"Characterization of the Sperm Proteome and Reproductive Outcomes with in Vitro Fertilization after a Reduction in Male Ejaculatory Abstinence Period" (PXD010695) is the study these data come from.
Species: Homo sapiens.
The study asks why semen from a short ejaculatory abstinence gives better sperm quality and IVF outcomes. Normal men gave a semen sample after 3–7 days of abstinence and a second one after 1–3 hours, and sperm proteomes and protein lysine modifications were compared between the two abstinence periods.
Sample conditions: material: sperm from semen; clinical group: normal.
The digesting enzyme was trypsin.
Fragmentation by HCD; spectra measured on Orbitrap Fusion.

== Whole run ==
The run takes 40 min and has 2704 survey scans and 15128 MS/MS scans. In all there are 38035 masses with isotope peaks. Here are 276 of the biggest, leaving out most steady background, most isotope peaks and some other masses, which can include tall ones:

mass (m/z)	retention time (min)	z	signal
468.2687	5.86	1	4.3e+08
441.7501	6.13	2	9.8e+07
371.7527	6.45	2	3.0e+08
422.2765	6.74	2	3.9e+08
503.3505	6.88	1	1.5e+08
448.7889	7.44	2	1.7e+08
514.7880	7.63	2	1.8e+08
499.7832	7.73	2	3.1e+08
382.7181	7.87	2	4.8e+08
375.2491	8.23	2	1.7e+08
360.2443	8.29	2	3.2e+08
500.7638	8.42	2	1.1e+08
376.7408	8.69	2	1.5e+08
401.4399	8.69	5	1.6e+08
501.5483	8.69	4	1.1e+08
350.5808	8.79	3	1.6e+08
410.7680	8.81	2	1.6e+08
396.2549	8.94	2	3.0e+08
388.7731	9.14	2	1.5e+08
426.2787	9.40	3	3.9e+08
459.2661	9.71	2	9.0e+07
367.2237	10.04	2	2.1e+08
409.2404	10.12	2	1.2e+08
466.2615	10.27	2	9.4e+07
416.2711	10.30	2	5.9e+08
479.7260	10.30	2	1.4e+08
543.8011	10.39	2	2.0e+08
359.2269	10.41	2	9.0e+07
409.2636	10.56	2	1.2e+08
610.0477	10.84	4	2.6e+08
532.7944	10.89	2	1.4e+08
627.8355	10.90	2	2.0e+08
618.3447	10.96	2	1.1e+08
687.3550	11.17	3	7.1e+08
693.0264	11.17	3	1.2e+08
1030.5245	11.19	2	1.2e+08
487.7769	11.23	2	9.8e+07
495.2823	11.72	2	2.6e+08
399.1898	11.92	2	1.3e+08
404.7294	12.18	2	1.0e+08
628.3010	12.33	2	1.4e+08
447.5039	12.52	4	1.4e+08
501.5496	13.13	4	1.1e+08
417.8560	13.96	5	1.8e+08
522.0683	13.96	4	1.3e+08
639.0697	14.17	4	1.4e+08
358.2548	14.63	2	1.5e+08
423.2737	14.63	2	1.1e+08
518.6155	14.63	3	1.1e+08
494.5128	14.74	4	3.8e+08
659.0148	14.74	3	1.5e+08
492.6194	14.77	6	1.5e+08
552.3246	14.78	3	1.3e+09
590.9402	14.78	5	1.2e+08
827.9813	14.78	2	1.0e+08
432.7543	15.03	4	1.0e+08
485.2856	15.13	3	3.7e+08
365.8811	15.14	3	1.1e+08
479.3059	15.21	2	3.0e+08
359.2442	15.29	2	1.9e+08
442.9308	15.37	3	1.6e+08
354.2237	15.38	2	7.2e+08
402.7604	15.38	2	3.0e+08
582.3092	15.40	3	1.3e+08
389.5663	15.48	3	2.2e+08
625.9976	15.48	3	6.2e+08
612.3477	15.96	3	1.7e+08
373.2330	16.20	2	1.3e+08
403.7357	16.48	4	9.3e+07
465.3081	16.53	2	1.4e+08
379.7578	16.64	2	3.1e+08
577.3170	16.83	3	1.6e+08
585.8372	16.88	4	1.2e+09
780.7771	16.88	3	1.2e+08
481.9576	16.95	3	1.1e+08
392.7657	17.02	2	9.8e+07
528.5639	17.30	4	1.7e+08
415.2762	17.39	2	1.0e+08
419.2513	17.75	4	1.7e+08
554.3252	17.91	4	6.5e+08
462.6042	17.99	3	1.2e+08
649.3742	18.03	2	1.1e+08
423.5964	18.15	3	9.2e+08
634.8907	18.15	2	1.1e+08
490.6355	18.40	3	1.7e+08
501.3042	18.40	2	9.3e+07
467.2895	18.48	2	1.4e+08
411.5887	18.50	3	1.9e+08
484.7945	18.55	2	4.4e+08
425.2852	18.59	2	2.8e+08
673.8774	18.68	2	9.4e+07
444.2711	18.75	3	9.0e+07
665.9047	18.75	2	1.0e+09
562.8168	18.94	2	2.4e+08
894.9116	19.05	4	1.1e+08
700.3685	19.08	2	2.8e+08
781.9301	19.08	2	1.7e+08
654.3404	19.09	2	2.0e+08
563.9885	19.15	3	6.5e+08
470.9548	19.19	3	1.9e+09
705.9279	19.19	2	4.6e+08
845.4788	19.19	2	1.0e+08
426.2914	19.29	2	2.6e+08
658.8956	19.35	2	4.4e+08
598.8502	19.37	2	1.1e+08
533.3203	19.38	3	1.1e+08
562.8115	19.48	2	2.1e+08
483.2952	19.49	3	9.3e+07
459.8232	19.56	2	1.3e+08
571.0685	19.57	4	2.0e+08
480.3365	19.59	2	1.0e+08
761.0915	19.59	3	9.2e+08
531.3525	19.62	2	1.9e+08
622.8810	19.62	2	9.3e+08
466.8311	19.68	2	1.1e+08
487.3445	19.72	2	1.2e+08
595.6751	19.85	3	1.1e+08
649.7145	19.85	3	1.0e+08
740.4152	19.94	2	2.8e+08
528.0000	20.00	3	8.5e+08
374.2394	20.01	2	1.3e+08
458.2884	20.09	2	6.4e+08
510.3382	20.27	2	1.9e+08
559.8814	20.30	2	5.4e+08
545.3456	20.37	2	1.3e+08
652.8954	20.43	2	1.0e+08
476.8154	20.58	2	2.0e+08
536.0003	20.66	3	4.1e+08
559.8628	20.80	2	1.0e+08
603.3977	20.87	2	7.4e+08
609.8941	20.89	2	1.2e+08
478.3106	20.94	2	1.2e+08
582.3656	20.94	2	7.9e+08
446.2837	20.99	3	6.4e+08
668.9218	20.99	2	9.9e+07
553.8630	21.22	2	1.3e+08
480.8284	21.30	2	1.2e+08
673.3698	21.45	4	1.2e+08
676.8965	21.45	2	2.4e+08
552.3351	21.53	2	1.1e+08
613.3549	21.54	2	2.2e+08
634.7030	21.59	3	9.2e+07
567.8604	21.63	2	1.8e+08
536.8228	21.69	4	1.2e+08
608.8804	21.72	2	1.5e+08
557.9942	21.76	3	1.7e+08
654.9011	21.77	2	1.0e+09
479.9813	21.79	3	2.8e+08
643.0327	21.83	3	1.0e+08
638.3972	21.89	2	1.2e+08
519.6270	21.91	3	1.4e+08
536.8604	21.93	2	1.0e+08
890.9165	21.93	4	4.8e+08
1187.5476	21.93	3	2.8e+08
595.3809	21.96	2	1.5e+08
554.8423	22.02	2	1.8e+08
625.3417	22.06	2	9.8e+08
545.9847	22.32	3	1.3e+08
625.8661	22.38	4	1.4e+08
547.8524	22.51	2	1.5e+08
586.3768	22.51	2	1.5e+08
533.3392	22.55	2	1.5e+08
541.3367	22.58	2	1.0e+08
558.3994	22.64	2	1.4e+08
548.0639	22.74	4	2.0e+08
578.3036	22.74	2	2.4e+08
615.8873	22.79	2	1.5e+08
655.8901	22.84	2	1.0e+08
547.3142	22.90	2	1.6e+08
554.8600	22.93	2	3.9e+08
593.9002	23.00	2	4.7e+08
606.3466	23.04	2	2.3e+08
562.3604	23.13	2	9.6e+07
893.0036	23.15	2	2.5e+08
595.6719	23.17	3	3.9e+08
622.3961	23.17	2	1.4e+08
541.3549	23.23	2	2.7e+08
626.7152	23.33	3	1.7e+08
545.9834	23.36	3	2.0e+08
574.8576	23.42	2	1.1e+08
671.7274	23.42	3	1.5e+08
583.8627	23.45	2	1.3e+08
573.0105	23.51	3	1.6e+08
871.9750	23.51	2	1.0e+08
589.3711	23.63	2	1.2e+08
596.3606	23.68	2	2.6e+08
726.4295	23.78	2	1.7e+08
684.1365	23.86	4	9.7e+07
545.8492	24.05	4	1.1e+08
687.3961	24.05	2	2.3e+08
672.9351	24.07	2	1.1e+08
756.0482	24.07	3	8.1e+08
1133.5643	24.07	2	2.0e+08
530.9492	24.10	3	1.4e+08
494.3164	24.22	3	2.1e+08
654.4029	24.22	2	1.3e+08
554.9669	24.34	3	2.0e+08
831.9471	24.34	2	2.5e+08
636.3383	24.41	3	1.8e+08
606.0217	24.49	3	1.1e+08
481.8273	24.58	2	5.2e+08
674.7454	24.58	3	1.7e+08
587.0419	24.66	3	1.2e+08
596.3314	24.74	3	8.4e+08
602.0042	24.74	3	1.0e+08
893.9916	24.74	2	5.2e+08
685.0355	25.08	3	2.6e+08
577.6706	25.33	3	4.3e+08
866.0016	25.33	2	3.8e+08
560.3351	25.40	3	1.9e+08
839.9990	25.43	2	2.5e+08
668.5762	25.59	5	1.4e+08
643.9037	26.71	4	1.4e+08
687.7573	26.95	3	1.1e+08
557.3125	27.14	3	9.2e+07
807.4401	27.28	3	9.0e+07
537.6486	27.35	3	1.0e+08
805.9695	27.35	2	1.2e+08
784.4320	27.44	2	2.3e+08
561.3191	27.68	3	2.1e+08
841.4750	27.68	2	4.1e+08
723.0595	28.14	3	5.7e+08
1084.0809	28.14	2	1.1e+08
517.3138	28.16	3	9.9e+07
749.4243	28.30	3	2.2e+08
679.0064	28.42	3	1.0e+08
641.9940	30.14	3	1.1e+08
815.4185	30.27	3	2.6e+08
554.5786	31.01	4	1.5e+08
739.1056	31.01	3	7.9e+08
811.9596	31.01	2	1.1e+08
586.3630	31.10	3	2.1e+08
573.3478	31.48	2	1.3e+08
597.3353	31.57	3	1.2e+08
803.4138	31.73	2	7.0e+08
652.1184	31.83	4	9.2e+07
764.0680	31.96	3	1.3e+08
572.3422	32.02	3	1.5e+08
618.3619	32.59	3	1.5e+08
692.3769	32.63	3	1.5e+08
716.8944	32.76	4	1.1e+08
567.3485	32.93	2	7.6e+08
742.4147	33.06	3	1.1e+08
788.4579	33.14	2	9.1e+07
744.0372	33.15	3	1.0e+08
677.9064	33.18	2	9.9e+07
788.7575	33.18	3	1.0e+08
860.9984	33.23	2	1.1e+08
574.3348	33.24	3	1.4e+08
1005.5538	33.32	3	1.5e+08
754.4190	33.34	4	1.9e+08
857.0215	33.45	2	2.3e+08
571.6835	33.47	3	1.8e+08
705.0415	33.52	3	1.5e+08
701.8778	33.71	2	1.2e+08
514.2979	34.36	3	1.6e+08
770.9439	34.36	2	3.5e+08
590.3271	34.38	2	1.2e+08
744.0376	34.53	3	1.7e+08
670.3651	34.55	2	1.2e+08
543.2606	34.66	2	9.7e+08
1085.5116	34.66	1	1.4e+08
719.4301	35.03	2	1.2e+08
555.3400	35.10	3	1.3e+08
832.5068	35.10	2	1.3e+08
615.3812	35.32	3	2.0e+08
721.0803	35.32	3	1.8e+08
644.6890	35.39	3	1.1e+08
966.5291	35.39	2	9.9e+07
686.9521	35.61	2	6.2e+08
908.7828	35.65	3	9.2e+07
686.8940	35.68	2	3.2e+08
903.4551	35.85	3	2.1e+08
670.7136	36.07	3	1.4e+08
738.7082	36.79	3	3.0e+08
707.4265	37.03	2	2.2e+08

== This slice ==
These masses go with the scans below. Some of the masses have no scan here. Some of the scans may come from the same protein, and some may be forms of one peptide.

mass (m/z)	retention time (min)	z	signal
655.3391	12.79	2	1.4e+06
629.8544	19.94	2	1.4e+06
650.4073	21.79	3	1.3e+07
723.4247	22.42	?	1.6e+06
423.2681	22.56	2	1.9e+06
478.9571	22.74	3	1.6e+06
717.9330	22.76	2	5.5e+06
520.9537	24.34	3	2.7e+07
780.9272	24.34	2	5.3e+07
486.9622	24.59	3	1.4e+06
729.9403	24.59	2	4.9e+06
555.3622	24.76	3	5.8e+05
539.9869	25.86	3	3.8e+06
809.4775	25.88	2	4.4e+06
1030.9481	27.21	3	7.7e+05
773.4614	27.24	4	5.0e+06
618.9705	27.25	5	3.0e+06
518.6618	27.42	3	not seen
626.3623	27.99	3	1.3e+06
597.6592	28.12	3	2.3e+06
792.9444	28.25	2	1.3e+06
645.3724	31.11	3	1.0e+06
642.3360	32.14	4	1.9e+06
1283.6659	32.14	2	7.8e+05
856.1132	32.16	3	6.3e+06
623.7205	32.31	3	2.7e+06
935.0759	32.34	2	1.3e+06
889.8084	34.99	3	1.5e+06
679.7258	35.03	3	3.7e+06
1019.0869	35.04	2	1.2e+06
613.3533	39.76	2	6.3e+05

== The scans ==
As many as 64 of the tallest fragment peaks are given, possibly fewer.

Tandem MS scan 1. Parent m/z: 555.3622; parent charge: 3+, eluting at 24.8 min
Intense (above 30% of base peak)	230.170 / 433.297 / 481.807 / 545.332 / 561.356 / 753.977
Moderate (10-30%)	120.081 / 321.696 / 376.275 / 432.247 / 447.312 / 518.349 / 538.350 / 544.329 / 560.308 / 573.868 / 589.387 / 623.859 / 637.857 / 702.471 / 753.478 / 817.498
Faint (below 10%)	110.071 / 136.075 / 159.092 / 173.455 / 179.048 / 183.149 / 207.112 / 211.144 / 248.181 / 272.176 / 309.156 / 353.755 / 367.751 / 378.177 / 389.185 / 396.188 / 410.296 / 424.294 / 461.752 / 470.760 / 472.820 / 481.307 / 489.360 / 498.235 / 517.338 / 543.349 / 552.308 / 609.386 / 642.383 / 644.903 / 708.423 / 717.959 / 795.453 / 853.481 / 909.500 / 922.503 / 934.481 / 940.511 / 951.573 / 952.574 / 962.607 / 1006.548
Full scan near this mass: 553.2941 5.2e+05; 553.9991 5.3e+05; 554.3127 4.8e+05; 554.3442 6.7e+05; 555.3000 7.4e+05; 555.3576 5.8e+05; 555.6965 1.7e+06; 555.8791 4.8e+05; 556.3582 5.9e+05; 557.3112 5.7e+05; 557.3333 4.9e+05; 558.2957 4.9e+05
Peak assignments: y1 at 376.275, y2 at 447.312, y3 at 518.349, y4 at 589.387, y5 at 702.471, y6 at 817.498, b2^2 at 367.751, b3^2 at 424.294, b4 at 962.607, b4^2 at 481.807, b5^2 at 538.350, b6^2 at 573.868, b7^2 at 609.386, b8^2 at 644.903, imm(F) at 120.081, cleaved tag at 230.170
Sequence: (+229.16)-K(+229.16)FIDIAAAK(+229.16) (0.99)

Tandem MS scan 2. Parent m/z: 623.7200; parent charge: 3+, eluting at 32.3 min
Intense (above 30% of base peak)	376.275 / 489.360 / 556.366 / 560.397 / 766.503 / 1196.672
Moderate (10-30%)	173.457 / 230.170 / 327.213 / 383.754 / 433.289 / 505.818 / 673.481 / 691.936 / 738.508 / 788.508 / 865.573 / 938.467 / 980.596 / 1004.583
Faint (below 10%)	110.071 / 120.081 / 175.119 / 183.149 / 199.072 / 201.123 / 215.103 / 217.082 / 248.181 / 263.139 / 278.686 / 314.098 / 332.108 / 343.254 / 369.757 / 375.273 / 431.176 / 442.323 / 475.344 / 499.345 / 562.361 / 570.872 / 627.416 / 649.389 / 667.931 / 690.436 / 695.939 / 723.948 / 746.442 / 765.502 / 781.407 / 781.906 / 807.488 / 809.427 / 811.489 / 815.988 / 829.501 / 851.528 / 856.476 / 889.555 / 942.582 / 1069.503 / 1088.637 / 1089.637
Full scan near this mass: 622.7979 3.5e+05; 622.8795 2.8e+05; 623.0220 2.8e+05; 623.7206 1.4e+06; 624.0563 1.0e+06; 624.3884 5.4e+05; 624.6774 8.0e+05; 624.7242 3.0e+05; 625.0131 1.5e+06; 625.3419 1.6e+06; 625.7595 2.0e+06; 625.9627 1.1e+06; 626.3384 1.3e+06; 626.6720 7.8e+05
Peak assignments: y1 at 376.275, y2 at 489.360, y3 at 560.397, y4 at 673.481, y5 at 788.508, y6 at 889.555, y7 at 1004.583, b1 at 343.254, b2 at 442.323, b3 at 499.345, b4 at 556.366, b6 at 766.503, b7 at 865.573, b8 at 980.596, b10 at 1196.672, a6 at 738.508, internal DT-H2O at 199.072, internal VD at 215.103, internal DT at 217.082, internal DTD-H2O at 314.098, internal DTD at 332.108, internal VDTD at 431.176, cleaved tag at 230.170
Sequence: (+229.16)-LVGGPLVDTDIALK(+229.16) (0.99)

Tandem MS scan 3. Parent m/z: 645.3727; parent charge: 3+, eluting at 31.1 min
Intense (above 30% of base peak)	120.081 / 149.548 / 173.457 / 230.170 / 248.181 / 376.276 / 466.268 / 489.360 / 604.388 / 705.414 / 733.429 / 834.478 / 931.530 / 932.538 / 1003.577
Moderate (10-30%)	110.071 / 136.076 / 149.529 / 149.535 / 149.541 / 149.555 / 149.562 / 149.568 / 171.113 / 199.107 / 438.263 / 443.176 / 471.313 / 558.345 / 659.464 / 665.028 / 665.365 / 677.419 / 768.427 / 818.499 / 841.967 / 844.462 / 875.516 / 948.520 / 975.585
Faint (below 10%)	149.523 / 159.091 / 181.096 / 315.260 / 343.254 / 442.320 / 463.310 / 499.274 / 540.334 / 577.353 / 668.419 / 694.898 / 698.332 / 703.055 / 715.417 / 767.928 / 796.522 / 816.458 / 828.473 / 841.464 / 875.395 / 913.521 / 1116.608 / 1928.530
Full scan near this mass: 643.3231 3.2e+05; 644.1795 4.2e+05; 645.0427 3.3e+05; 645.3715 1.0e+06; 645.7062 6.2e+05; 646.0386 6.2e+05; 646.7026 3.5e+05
Peak assignments: y1 at 376.276, y2 at 489.360, y3 at 604.388, y4 at 733.429, y5 at 834.478, y6 at 931.530, y6^2 at 466.268, y9 at 1116.608, b1 at 343.254, b2 at 471.313, b3 at 558.345, b4 at 705.414, b5 at 818.499, b6 at 875.516, b7 at 932.538, b8 at 1003.577, y4-H2O at 715.417, y5-H2O at 816.458, y6-H2O at 913.521, b3-H2O at 540.334, a1 at 315.260, a4 at 677.419, a8 at 975.585, internal LG at 171.113, internal PT-H2O at 181.096, internal PT at 199.107, internal PTED at 443.176, imm(F) at 120.081, cleaved tag at 230.170
Sequence: (+229.16)-IQSFLGGAPTEDLK(+229.16) (0.99)

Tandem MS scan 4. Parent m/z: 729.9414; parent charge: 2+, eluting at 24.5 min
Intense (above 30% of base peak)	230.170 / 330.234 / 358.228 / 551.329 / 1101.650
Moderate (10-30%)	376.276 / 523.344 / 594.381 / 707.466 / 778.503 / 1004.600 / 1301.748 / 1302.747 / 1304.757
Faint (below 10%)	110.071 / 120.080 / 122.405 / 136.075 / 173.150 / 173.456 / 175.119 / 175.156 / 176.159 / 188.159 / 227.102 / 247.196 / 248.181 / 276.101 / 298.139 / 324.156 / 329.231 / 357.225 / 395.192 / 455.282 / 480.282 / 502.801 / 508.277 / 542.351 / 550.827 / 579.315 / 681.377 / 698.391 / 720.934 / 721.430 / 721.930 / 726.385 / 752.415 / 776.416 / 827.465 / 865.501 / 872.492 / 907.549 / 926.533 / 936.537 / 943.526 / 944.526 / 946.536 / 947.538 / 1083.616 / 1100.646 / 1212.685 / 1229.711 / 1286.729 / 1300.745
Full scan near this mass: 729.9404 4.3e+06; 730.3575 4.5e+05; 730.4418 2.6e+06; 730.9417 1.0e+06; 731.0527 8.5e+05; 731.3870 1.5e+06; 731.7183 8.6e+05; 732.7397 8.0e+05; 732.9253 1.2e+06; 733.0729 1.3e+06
Peak assignments: y1 at 376.276, y2 at 523.344, y3 at 594.381, y4 at 707.466, y5 at 778.503, y6 at 907.549, y7 at 1004.600, y7^2 at 502.801, y8 at 1101.650, y8^2 at 551.329, b1 at 358.228, b2 at 455.282, b4 at 681.377, b5 at 752.415, b6 at 865.501, b7 at 936.537, a1 at 330.234, precursor-H2O^2 at 720.934, precursor-NH3^2 at 721.430, internal PE at 227.102, internal PEA at 298.139, internal PPE at 324.156, internal PPEA at 395.192, internal PPEAL at 508.277, internal PPEALA at 579.315, imm(F) at 120.080, cleaved tag at 230.170, precursor-NH3^2 iso1 at 721.930
Sequence: (+229.16)-QPPEALAFK(+229.16) (0.99)

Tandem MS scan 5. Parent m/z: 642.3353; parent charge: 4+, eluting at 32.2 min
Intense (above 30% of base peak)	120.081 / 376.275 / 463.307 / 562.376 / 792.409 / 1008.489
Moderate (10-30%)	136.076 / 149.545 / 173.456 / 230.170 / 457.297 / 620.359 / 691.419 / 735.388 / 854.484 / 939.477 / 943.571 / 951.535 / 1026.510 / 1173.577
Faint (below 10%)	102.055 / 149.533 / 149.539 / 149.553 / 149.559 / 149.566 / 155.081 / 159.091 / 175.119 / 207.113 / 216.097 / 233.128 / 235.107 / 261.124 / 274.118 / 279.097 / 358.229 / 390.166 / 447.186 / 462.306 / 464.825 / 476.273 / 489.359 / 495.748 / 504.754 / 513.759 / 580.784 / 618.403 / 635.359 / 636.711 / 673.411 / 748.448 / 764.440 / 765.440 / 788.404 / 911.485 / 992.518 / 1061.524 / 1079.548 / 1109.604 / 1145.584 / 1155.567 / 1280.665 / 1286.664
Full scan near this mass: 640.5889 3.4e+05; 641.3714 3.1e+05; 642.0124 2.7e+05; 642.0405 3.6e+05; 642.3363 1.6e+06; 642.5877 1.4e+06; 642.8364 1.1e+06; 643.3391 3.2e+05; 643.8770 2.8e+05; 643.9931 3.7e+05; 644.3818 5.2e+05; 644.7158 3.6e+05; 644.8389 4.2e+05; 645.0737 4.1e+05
Peak assignments: y1 at 376.275, y2 at 463.307, y3 at 562.376, y4 at 691.419, y5 at 854.484, y6 at 951.535, y6^2 at 476.273, y8 at 1109.604, y10 at 1280.665, b1 at 358.229, b2 at 457.297, b3 at 620.359, b4 at 735.388, b5 at 792.409, b6 at 939.477, b7 at 1026.510, b8 at 1173.577, b9 at 1286.664, y4-H2O at 673.411, b8-H2O at 1155.567, a6 at 911.485, a8 at 1145.584, internal GP at 155.081, internal FS-CO at 207.113, internal NT at 216.097, internal PY-CO at 233.128, internal FS at 235.107, internal PY at 261.124, internal YD at 279.097, internal PYE at 390.166, internal GPYE at 447.186, imm(E) at 102.055, imm(F) at 120.081, imm(Y) at 136.076, cleaved tag at 230.170
Sequence: (+229.16)-QVYDGFSFIGNTGPYEVSK(+229.16) (0.99)

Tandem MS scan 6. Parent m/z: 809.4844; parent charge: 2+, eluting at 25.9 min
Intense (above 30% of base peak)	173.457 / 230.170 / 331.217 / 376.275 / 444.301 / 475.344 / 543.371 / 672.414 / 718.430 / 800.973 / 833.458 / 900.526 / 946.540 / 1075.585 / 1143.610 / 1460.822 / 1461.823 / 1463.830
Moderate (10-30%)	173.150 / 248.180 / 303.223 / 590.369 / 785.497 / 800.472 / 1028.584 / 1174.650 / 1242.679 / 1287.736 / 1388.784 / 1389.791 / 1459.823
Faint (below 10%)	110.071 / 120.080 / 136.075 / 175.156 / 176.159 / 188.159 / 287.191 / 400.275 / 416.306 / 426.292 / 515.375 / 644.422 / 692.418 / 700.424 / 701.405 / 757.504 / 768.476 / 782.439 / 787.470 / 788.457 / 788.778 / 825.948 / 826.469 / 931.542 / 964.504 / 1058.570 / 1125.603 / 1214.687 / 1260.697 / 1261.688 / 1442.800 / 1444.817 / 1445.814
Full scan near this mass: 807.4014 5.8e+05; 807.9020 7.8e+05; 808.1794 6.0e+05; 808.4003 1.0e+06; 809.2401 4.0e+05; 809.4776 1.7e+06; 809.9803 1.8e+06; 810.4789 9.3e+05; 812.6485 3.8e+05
Peak assignments: y1 at 376.275, y2 at 475.344, y3 at 590.369, y4 at 718.430, y5 at 833.458, y6 at 946.540, y7 at 1075.585, y8 at 1174.650, y9 at 1287.736, b1 at 331.217, b2 at 444.301, b3 at 543.371, b4 at 672.414, b5 at 785.497, b6 at 900.526, b7 at 1028.584, b8 at 1143.610, b9 at 1242.679, y4-H2O at 700.424, y4-NH3 at 701.405, b2-H2O at 426.292, b8-H2O at 1125.603, a1 at 303.223, a2 at 416.306, a3 at 515.375, a4 at 644.422, a5 at 757.504, a9 at 1214.687, precursor-H2O^2 at 800.472, cleaved tag at 230.170, precursor-H2O^2 iso1 at 800.973
Sequence: (+229.16)-TLVELDQDVK(+229.16) (0.90)

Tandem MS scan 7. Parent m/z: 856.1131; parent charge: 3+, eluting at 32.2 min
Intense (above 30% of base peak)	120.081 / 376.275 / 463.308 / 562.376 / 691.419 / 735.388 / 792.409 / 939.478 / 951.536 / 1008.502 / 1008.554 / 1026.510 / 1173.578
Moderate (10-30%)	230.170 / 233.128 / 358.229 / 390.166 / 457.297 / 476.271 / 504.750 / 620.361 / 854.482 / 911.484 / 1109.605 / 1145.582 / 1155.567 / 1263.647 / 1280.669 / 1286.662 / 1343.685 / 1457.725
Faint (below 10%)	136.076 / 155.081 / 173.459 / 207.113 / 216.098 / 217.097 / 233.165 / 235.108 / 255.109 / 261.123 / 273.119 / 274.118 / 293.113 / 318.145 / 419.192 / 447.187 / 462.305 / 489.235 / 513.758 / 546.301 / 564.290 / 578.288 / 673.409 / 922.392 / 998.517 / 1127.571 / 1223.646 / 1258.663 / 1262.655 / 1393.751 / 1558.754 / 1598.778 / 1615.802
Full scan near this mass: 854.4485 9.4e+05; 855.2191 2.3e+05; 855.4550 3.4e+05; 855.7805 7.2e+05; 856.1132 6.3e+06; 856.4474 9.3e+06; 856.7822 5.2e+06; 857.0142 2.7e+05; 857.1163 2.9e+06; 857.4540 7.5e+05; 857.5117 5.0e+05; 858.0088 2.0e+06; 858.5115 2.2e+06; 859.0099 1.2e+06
Same neutral mass as scan 5, in a different charge state and at about the same time. Shared peaks include scan 5's y2, y3, y4, y5, y6, y6^2, y8 and y10.
Peak assignments: y1 at 376.275, y2 at 463.308, y3 at 562.376, y4 at 691.419, y5 at 854.482, y6 at 951.536, y6^2 at 476.271, y7 at 1008.554, y8 at 1109.605, y9 at 1223.646, y10 at 1280.669, y11 at 1393.751, b1 at 358.229, b2 at 457.297, b3 at 620.361, b4 at 735.388, b5 at 792.409, b6 at 939.478, b7 at 1026.510, b8 at 1173.578, b9 at 1286.662, b10 at 1343.685, b11 at 1457.725, b13 at 1615.802, y4-H2O at 673.409, y8-H2O^2 at 546.301, y10-H2O at 1262.655, y10-NH3 at 1263.647, b7-H2O at 1008.502, b8-H2O at 1155.567, b13-NH3 at 1598.778, a6 at 911.484, a7 at 998.517, a8 at 1145.582, a9 at 1258.663, internal GP at 155.081, internal FS-CO at 207.113, internal NT at 216.098, internal FS-H2O at 217.097, internal PY-CO at 233.128, internal FS at 235.108, internal GNT-H2O at 255.109, internal PY at 261.123, internal GNT at 273.119, internal YE at 293.113, internal GPY at 318.145, internal PYE at 390.166, internal TGPY at 419.192, internal GPYE at 447.187, internal PYEV at 489.235, imm(F) at 120.081, imm(Y) at 136.076, cleaved tag at 230.170
Sequence: (+229.16)-QVYDGFSFIGNTGPYEVSK(+229.16) (0.99)

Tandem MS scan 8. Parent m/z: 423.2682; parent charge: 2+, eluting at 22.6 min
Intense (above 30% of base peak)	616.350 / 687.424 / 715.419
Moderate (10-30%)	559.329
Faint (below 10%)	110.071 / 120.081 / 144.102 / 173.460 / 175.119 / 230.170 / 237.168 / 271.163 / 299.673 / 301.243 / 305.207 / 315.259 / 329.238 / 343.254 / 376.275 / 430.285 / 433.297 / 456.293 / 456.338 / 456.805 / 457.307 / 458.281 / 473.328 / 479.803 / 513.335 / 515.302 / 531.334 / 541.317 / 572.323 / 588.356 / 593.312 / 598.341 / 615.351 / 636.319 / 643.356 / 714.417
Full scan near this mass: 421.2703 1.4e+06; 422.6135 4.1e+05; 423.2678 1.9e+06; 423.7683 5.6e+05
Peak assignments: none
Sequence: no reliable match

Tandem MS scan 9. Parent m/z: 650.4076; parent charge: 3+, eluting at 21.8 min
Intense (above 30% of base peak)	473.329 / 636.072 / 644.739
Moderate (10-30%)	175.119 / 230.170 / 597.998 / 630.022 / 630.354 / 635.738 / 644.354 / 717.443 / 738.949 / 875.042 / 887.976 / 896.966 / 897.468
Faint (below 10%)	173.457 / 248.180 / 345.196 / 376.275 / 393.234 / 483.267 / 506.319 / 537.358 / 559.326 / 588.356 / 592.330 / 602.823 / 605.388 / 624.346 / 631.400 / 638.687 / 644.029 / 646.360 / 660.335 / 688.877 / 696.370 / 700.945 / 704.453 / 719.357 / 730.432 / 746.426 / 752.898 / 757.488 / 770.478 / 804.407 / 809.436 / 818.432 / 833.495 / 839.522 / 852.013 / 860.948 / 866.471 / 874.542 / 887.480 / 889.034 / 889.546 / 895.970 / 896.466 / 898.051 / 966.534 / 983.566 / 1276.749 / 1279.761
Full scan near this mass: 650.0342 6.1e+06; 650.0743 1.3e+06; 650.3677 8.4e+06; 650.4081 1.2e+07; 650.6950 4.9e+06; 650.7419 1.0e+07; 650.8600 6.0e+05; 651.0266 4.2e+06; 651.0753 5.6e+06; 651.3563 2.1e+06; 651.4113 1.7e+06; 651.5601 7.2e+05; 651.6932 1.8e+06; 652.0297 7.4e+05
Peak assignments: none
Sequence: unidentified

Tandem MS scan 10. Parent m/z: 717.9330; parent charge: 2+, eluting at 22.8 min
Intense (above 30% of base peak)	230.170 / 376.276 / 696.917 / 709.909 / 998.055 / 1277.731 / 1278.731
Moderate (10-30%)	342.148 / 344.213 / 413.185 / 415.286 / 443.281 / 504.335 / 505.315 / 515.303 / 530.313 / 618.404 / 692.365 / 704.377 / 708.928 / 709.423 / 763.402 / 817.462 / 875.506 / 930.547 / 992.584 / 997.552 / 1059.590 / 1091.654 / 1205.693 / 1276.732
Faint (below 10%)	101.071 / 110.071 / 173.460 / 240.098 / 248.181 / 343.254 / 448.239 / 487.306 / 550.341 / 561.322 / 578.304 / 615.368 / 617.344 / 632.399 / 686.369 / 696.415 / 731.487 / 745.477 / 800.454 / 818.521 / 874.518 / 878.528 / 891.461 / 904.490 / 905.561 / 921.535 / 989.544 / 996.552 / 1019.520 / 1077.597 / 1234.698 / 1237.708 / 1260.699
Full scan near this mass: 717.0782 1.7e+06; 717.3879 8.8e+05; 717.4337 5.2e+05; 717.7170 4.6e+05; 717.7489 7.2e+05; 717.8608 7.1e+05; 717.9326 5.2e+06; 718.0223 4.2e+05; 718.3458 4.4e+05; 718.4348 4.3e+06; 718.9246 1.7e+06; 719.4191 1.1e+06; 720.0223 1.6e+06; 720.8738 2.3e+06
Peak assignments: y1 at 376.276, y2 at 505.315, y3 at 618.404, y4 at 731.487, y5 at 818.521, y7 at 992.584, y8 at 1091.654, b1 at 344.213, b2 at 443.281, b3 at 530.313, b4 at 617.344, b5 at 704.377, b6 at 817.462, b7 at 930.547, b8 at 1059.590, y2-H2O at 487.306, b5-H2O at 686.369, a2 at 415.286, precursor-H2O^2 at 708.928, precursor-NH3^2 at 709.423, cleaved tag at 230.170
Sequence: (+229.16)-NVSSSLLEK(+229.16) (0.99)

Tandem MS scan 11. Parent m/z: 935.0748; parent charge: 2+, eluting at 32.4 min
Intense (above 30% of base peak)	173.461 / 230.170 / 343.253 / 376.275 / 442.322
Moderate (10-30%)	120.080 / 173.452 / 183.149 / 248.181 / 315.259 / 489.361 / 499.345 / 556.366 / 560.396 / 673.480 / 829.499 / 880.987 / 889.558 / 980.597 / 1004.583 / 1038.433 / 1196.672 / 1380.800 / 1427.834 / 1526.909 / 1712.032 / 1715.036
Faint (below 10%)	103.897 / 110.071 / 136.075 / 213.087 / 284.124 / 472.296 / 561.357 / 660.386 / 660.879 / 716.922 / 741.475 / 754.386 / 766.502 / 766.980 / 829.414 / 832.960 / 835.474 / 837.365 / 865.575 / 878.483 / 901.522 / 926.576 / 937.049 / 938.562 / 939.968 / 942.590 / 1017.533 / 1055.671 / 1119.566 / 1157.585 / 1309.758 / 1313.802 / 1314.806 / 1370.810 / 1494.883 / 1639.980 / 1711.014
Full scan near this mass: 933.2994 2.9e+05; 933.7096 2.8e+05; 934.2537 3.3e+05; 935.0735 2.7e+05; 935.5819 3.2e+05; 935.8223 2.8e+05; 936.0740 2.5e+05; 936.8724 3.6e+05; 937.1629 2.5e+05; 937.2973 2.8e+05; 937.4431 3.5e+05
Same neutral mass as scan 2, in a different charge state and at about the same time. Recurring here: scan 2's b8, b10, y1, y2, y3, y4, y6 and y7.
Peak assignments: y1 at 376.275, y2 at 489.361, y3 at 560.396, y4 at 673.480, y6 at 889.558, y7 at 1004.583, y10 at 1313.802, y11 at 1370.810, y12 at 1427.834, y13 at 1526.909, b1 at 343.253, b2 at 442.322, b3 at 499.345, b4 at 556.366, b6 at 766.502, b7 at 865.575, b8 at 980.597, b10 at 1196.672, b11 at 1309.758, b12 at 1380.800, a1 at 315.259, cleaved tag at 230.170, y10 iso1 at 1314.806
Sequence: (+229.16)-LVGGPLVDTDIALK(+229.16) (0.99)

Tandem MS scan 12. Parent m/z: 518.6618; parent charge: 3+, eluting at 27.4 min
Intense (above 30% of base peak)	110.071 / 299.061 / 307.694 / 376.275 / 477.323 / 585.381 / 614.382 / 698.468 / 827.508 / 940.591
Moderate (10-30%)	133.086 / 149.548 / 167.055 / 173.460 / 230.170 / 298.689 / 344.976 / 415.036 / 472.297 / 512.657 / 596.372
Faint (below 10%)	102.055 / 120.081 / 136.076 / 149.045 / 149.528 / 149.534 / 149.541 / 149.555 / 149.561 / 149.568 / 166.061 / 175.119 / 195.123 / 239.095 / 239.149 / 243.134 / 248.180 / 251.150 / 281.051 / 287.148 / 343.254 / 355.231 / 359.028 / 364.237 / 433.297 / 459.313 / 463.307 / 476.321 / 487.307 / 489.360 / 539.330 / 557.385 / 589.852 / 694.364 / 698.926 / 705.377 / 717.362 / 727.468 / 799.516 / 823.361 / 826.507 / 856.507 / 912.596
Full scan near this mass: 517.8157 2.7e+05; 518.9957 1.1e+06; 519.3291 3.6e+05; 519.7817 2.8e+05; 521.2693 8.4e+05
Peak assignments: y1 at 376.275, y2 at 477.323, y3 at 614.382, y3^2 at 307.694, y4 at 727.468, y4^2 at 364.237, y5 at 856.507, b1 at 343.254, b2 at 472.297, b3 at 585.381, b4 at 698.468, b5 at 827.508, b6 at 940.591, b7^2 at 539.330, b8^2 at 589.852, y2-H2O at 459.313, y3-H2O at 596.372, y3-H2O^2 at 298.689, y4-H2O^2 at 355.231, a3 at 557.385, a5 at 799.516, a6 at 912.596, precursor-H2O^3 at 512.657, internal EI at 243.134, internal IH at 251.150, imm(E) at 102.055, imm(H) at 110.071, cleaved tag at 230.170
Sequence: (+229.16)-LEILQ(+0.98)IHTK(+229.16) (0.99)

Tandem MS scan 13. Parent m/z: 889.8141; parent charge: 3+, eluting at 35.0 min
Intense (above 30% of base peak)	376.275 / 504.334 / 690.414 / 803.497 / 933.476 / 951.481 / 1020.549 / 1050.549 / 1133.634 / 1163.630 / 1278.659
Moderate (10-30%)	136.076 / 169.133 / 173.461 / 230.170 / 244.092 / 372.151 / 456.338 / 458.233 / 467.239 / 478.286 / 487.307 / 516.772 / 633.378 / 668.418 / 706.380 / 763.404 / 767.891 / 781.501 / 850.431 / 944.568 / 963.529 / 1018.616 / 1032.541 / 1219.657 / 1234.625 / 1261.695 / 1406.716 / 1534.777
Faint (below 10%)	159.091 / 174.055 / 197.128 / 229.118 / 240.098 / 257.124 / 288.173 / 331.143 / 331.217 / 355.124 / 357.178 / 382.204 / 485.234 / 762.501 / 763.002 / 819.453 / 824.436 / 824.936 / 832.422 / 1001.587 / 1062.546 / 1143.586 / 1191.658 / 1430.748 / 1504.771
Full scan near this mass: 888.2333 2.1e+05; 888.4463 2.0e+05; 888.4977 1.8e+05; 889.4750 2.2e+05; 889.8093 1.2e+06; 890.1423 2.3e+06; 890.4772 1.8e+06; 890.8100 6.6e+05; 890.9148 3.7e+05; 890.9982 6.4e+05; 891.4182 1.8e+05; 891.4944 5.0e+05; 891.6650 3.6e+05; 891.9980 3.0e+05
Peak assignments: y1 at 376.275, y2 at 504.334, y3 at 690.414, y4 at 803.497, y5 at 963.529, y6 at 1020.549, y7 at 1133.634, y8 at 1261.695, y10 at 1504.771, b1 at 331.217, b2 at 478.286, b4 at 706.380, b5 at 763.404, b6 at 850.431, b7 at 951.481, b8 at 1050.549, b9 at 1163.630, b10 at 1278.659, b11 at 1406.716, b12 at 1534.777, y2-NH3 at 487.307, b6-H2O at 832.422, b7-H2O at 933.476, b8-H2O at 1032.541, internal LD at 229.118, internal DQ at 244.092, internal QQ at 257.124, internal LGC(+57.02) at 331.143, internal LDQ at 357.178, internal DQQ at 372.151, internal LDQQ at 485.234, imm(W) at 159.091, cleaved tag at 230.170
Sequence: (+229.16)-TFPMGSTVLDQQLGC(+57.02)LWQK(+229.16) (0.90)

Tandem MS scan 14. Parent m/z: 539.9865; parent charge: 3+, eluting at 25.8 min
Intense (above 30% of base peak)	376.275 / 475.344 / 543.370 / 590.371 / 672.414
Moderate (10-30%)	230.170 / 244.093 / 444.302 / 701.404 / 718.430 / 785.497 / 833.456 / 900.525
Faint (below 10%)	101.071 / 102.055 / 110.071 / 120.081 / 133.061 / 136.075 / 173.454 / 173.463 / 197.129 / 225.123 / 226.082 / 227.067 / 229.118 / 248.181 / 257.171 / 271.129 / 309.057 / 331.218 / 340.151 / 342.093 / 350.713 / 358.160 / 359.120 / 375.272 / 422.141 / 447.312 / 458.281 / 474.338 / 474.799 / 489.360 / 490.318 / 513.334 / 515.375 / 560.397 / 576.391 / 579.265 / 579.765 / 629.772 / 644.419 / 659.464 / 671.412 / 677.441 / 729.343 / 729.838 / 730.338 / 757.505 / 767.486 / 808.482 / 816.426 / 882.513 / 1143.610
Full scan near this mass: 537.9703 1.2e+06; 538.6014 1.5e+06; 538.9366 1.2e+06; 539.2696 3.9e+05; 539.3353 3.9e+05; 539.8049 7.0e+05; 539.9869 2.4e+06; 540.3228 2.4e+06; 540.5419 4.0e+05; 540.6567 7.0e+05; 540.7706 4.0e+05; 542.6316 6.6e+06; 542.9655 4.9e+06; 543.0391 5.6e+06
Same neutral mass as scan 6, at another charge and at about the same time. The peaks in common include that scan's b5, b6, b8, y1, y2, y3, y4 and y5.
Peak assignments: y1 at 376.275, y2 at 475.344, y3 at 590.371, y4 at 718.430, y5 at 833.456, b1 at 331.218, b2 at 444.302, b3 at 543.370, b4 at 672.414, b5 at 785.497, b6 at 900.525, b8 at 1143.610, y4-NH3 at 701.404, y4-H2O^2 at 350.713, y5-NH3 at 816.426, b5-H2O at 767.486, b6-H2O at 882.513, a3 at 515.375, a4 at 644.419, a5 at 757.505, internal VE at 229.118, internal DQ at 244.093, internal ELD-H2O at 340.151, internal ELD at 358.160, internal DQD at 359.120, imm(Q) at 101.071, imm(E) at 102.055, cleaved tag at 230.170
Sequence: (+229.16)-TLVELDQDVK(+229.16) (0.99)

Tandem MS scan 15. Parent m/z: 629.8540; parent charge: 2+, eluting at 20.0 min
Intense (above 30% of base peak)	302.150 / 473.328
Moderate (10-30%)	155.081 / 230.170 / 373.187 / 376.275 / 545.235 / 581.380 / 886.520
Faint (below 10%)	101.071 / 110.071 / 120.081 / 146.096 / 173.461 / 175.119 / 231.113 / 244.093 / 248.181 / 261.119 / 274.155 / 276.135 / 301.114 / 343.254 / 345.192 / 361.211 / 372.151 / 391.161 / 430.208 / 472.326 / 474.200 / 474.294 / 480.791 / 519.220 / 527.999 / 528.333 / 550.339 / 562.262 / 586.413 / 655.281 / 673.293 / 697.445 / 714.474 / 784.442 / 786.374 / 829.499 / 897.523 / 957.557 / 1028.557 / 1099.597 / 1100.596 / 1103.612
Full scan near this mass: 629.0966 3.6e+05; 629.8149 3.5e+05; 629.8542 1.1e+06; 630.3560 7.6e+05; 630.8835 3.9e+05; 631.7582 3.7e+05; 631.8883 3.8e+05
Peak assignments: none
Sequence: unassigned

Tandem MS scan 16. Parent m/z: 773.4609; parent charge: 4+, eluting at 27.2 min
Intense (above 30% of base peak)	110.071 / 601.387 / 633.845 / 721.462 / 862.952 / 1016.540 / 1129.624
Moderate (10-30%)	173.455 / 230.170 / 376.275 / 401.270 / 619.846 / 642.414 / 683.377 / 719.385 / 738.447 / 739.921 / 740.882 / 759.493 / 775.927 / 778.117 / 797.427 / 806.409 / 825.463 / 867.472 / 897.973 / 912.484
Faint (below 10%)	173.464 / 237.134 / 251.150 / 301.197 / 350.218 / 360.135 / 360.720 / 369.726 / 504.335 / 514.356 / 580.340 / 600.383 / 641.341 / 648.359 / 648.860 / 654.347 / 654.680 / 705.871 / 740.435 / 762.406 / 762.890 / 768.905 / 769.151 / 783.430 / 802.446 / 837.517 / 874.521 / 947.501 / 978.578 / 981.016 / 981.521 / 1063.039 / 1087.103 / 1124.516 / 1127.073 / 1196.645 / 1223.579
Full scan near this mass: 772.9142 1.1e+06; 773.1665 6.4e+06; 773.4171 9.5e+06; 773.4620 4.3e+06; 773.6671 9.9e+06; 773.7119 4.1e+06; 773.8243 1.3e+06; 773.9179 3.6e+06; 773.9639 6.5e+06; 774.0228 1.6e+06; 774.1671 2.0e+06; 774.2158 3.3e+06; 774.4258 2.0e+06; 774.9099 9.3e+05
Peak assignments: y1 at 376.275, y6 at 759.493, y7 at 874.521, y10^2 at 721.462, b6^2 at 580.340, b8^2 at 719.385, b9^2 at 775.927, b10^2 at 825.463, b14^3 at 778.117, cleaved tag at 230.170
Sequence: (+229.16)-EK(+229.16)ENLSYDLVPLK(+229.16)N(+0.98)GGVGIK(+229.16) (0.90)

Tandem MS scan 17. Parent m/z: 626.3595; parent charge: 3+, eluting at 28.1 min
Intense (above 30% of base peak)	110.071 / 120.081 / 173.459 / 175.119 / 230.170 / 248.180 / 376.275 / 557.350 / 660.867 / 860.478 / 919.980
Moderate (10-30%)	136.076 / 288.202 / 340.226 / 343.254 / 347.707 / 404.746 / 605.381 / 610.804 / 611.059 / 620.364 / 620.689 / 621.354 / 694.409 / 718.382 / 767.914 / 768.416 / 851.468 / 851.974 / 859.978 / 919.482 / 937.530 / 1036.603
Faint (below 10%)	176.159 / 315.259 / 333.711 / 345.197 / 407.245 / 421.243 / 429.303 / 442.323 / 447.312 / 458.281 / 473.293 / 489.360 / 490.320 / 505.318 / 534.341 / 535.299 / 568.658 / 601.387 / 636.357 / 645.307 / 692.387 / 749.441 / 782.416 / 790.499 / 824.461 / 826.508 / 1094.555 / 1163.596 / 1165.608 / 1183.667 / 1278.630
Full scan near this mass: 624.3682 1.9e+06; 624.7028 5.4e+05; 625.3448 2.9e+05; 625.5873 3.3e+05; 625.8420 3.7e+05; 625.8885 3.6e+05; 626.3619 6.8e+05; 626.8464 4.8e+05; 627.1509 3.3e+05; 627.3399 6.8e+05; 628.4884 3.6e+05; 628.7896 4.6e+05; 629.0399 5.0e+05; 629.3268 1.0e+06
Peak assignments: y1 at 175.119, y3^2 at 340.226, y4^2 at 404.746, y5 at 937.530, y6 at 1036.603, y7 at 1183.667, y8^2 at 660.867, y9^2 at 718.382, y10^2 at 767.914, b1 at 343.254, b2 at 442.323, b3 at 557.350, b4 at 694.409, b4^2 at 347.707, b5^2 at 421.243, b7^2 at 535.299, b10^2 at 851.974, a1 at 315.259, precursor-NH3^3 at 620.689, imm(H) at 110.071, imm(F) at 120.081, cleaved tag at 230.170, y10^2 iso1 at 768.416
Sequence: (+229.16)-LVN(+0.98)HFVEEFK(+229.16)R (0.99)

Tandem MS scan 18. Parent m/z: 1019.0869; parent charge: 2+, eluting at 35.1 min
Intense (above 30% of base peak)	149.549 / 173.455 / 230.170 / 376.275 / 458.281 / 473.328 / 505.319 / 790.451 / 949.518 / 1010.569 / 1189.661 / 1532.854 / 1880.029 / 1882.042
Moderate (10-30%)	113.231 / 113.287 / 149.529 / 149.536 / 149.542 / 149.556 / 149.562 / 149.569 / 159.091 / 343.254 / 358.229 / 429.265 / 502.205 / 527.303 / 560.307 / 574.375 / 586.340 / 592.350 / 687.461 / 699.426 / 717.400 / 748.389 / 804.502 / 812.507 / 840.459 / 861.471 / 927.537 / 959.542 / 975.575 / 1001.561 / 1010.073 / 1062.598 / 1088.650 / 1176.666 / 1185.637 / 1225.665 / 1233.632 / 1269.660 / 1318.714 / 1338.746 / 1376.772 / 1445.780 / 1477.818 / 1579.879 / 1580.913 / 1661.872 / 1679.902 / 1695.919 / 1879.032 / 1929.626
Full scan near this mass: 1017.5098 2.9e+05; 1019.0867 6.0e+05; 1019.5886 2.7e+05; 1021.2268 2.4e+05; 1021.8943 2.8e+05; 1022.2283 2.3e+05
Peak assignments: y1 at 376.275, y2 at 505.319, y6 at 949.518, y7 at 1062.598, y8 at 1225.665, y9 at 1338.746, y11 at 1579.879, y11^2 at 790.451, b1 at 343.254, b2 at 458.281, b3 at 586.340, b4 at 699.426, b5 at 812.507, b6 at 975.575, b7 at 1088.650, b11 at 1532.854, precursor-H2O^2 at 1010.073, precursor-NH3^2 at 1010.569, cleaved tag at 230.170
Sequence: (+229.16)-LDQLIYIPLPDEK(+229.16) with a sodium ion in place of a proton (+21.982 Da) (unlocalised) (0.90)

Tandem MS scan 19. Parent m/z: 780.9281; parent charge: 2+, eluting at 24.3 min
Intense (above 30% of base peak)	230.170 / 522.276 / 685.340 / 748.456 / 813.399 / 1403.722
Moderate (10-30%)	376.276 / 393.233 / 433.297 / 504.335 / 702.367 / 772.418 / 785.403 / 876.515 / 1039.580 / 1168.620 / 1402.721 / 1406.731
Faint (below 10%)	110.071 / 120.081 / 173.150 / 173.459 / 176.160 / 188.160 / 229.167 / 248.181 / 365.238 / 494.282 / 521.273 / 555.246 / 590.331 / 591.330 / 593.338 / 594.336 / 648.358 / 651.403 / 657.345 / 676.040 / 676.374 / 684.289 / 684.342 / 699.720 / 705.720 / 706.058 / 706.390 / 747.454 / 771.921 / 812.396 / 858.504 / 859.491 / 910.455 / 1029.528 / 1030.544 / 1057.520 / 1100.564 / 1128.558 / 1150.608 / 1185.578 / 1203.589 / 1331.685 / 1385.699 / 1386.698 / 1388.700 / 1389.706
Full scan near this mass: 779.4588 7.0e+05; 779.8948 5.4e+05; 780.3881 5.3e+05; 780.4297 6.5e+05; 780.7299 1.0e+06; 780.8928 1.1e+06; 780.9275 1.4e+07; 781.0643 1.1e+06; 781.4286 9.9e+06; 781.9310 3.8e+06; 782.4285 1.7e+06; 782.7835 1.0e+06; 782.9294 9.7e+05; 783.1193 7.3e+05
Peak assignments: y1 at 376.276, y2 at 433.297, y3 at 504.335, y4 at 651.403, y5 at 748.456, y6 at 876.515, y7 at 1039.580, y8 at 1168.620, b1 at 393.233, b2 at 522.276, b3 at 685.340, b4 at 813.399, b5 at 910.455, b6 at 1057.520, b7 at 1128.558, b8 at 1185.578, y6-NH3 at 859.491, y8-H2O at 1150.608, a1 at 365.238, a2 at 494.282, a3 at 657.345, a4 at 785.403, a6 at 1029.528, a7 at 1100.564, precursor-H2O^2 at 771.921, precursor-NH3^2 at 772.418, imm(F) at 120.081, cleaved tag at 230.170
Sequence: (+229.16)-YEYQPFAGK(+229.16) (0.99)

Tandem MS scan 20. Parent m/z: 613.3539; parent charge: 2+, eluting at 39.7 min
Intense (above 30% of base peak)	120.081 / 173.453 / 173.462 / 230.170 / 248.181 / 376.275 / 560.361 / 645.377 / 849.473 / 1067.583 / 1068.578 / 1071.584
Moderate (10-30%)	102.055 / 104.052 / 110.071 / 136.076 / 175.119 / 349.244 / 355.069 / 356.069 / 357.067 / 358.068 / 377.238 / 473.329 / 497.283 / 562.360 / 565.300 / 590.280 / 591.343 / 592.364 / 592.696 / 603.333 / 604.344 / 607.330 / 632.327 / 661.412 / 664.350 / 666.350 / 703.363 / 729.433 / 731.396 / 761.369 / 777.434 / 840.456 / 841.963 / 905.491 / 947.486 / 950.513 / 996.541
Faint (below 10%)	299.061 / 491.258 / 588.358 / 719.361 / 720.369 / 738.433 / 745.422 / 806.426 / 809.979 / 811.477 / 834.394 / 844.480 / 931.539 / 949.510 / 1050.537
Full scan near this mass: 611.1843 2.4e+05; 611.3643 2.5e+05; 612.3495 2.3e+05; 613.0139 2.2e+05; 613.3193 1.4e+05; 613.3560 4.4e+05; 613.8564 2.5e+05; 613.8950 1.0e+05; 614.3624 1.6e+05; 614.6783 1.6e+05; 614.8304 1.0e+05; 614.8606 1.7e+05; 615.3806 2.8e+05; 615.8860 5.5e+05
Peak assignments: y1 at 376.275, y3 at 560.361, y4 at 661.412, y6 at 849.473, b1 at 377.238, b3 at 565.300, b4 at 666.350, a1 at 349.244, precursor-H2O^2 at 604.344, imm(M) at 104.052, imm(F) at 120.081, cleaved tag at 230.170
Sequence: (+229.16)-FGMTPSK(+229.16) (0.90)

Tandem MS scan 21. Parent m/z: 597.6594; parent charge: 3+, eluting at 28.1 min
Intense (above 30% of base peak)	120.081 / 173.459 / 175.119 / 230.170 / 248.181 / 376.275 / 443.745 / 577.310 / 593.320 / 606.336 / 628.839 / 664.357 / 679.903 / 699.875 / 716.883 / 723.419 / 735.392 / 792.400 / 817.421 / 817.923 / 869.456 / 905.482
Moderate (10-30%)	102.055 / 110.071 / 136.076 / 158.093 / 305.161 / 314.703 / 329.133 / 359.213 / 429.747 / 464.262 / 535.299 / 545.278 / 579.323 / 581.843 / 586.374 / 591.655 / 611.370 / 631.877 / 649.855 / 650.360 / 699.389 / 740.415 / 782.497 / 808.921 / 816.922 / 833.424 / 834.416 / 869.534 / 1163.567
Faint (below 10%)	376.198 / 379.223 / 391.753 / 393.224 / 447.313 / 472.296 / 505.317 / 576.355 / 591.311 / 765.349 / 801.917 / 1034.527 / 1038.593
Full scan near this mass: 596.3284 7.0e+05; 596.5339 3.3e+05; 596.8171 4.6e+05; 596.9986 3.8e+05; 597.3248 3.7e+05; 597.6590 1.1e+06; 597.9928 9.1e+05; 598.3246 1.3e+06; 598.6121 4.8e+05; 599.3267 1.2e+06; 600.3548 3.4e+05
Peak assignments: y1 at 175.119, y3 at 393.224, y4 at 464.262, y5 at 535.299, y6 at 606.336, y8 at 792.400, y9 at 905.482, y10 at 1034.527, y11 at 1163.567, y13^2 at 716.883, b1 at 359.213, b2 at 472.296, b3^2 at 314.703, b4^2 at 379.223, b5^2 at 443.745, b8^2 at 593.320, b9^2 at 628.839, b10^2 at 664.357, b11^2 at 699.875, b13^2 at 808.921, y1-NH3 at 158.093, y2-NH3 at 305.161, y3-NH3 at 376.198, b3-NH3 at 611.370, b4-NH3 at 740.415, b5-NH3 at 869.456, precursor-H2O^3 at 591.655, imm(E) at 102.055, imm(F) at 120.081, cleaved tag at 230.170
Sequence: (+229.16)-ELREELGEAAAAFR (0.99)

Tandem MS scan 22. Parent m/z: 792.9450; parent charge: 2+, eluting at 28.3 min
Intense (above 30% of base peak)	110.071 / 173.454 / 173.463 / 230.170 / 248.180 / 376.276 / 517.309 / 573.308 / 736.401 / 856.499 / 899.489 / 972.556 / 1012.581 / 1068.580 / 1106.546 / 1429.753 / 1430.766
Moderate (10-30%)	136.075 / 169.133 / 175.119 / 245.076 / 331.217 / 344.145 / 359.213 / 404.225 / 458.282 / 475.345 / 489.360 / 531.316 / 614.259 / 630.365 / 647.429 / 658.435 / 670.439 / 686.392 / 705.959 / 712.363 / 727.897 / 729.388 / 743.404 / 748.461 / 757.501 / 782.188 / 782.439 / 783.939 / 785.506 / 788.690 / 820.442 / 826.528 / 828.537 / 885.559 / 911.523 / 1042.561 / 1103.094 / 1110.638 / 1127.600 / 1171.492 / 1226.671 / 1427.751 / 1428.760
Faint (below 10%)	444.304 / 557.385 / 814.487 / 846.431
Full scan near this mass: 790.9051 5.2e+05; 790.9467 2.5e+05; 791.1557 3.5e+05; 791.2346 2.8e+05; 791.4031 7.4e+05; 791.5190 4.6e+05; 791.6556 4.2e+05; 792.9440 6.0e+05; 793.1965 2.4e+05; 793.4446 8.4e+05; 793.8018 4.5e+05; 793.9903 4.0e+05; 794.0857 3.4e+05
Peak assignments: y5 at 517.309, y7 at 729.388, y9 at 899.489, y10 at 1012.581, y11 at 1127.600, y12 at 1226.671, b1 at 359.213, b2 at 458.282, b3 at 573.308, b4 at 686.392, b5 at 743.404, b6 at 856.499, b8 at 1068.580, y7-NH3 at 712.363, a1 at 331.217, precursor-H2O^2 at 783.939, cleaved tag at 230.170
Sequence: (+229.16)-EVDIGIPDATGRL (0.99)

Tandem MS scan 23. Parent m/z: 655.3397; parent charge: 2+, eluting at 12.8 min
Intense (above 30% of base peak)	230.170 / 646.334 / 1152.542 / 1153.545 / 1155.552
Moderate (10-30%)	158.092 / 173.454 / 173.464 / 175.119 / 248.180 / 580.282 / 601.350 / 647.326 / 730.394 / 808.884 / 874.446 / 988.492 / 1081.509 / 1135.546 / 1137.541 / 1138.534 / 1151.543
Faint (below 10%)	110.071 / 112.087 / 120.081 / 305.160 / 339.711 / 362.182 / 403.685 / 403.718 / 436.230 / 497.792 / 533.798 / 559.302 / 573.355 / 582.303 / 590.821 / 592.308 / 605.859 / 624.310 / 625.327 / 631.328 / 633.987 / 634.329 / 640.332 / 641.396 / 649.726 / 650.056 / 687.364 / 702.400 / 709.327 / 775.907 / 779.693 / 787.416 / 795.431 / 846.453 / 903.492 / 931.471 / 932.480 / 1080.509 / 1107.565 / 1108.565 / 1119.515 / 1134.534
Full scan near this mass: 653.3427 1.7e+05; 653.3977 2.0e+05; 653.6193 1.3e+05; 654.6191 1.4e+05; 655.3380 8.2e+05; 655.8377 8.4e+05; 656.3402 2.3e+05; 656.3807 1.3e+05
Peak assignments: y1 at 175.119, y4 at 436.230, y6 at 580.282, y7 at 709.327, y8^2 at 533.798, y9^2 at 590.821, b3 at 601.350, b4 at 730.394, b5 at 787.416, b6 at 874.446, b7 at 931.471, b8 at 988.492, b9 at 1135.546, y1-NH3 at 158.092, y2-NH3 at 305.160, y3-NH3 at 362.182, y9-NH3^2 at 582.303, a3 at 573.355, a4 at 702.400, a6 at 846.453, a9 at 1107.565, precursor-H2O^2 at 646.334, imm(R-NH3) at 112.087, imm(F) at 120.081, cleaved tag at 230.170, b7 iso1 at 932.480
Sequence: (+42.01)-SNK(+229.16)EGSGGFR (0.99)

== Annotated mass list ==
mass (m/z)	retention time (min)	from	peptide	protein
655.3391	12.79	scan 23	(+42.01)-SNK(+229.16)EGSGGFR	TSNAX
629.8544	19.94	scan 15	unlabelled	-
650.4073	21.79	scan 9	unlabelled	-
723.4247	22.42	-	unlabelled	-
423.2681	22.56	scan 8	unlabelled	-
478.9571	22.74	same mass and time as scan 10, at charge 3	(+229.16)-NVSSSLLEK(+229.16)	CCDC40
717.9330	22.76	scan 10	(+229.16)-NVSSSLLEK(+229.16)	CCDC40
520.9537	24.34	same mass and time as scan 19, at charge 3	(+229.16)-YEYQPFAGK(+229.16)	WDR1
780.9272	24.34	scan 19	(+229.16)-YEYQPFAGK(+229.16)	WDR1
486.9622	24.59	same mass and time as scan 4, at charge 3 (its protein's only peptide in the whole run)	(+229.16)-QPPEALAFK(+229.16)	LEFTY1 (rests on one peptide)
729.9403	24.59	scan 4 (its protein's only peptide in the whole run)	(+229.16)-QPPEALAFK(+229.16)	LEFTY1 (rests on one peptide)
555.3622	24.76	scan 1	(+229.16)-K(+229.16)FIDIAAAK(+229.16)	DNAJC3
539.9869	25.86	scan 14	(+229.16)-TLVELDQDVK(+229.16)	CCDC40
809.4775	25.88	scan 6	(+229.16)-TLVELDQDVK(+229.16)	CCDC40
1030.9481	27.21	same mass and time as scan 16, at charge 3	(+229.16)-EK(+229.16)ENLSYDLVPLK(+229.16)N(+0.98)GGVGIK(+229.16)	HSPH1
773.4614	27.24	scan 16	(+229.16)-EK(+229.16)ENLSYDLVPLK(+229.16)N(+0.98)GGVGIK(+229.16)	HSPH1
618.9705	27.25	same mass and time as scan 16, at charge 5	(+229.16)-EK(+229.16)ENLSYDLVPLK(+229.16)N(+0.98)GGVGIK(+229.16)	HSPH1
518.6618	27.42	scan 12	(+229.16)-LEILQ(+0.98)IHTK(+229.16)	VCP
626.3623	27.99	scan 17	(+229.16)-LVN(+0.98)HFVEEFK(+229.16)R	HSPA1A
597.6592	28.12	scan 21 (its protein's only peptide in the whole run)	(+229.16)-ELREELGEAAAAFR	NUDT16 (rests on one peptide)
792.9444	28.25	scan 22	(+229.16)-EVDIGIPDATGRL	VCP
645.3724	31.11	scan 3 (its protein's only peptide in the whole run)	(+229.16)-IQSFLGGAPTEDLK(+229.16)	MSLN (rests on one peptide)
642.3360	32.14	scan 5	(+229.16)-QVYDGFSFIGNTGPYEVSK(+229.16)	TSNAX
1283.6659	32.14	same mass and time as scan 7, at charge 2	(+229.16)-QVYDGFSFIGNTGPYEVSK(+229.16)	TSNAX
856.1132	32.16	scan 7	(+229.16)-QVYDGFSFIGNTGPYEVSK(+229.16)	TSNAX
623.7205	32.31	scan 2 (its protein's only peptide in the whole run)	(+229.16)-LVGGPLVDTDIALK(+229.16)	CFAP69 (rests on one peptide)
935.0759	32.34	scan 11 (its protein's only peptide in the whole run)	(+229.16)-LVGGPLVDTDIALK(+229.16)	CFAP69 (rests on one peptide)
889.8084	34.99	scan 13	(+229.16)-TFPMGSTVLDQQLGC(+57.02)LWQK(+229.16)	WDR1
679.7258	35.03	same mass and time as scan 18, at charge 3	(+229.16)-LDQLIYIPLPDEK(+229.16), carrying a sodium ion in place of a proton (+21.982 Da) at an undetermined site	VCP
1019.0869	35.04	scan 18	(+229.16)-LDQLIYIPLPDEK(+229.16) + a sodium ion in place of a proton (+21.982 Da) (site open)	VCP
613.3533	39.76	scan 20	(+229.16)-FGMTPSK(+229.16)	VCP

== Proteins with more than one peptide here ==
- Scans 5, 7 and 23: 2 peptides of Translin-associated protein X (TSNAX, Q99598). These scans cover residues 2-11 and 223-241 of its 290 residues.
- Scans 6, 10 and 14: 2 peptides of Coiled-coil domain-containing protein 40 (CCDC40, Q4G0X9). These scans cover residues 694-703 and 1025-1033 of its 1142 residues.
- Scans 12, 18, 20 and 22: 4 peptides of Transitional endoplasmic reticulum ATPase (VCP, P55072). These scans cover residues 366-386, 506-512 and 639-651 of its 806 residues.
- Scans 13 and 19: 2 peptides of WD repeat-containing protein 1 (WDR1, O75083). These scans cover residues 96-104 and 271-289 of its 606 residues.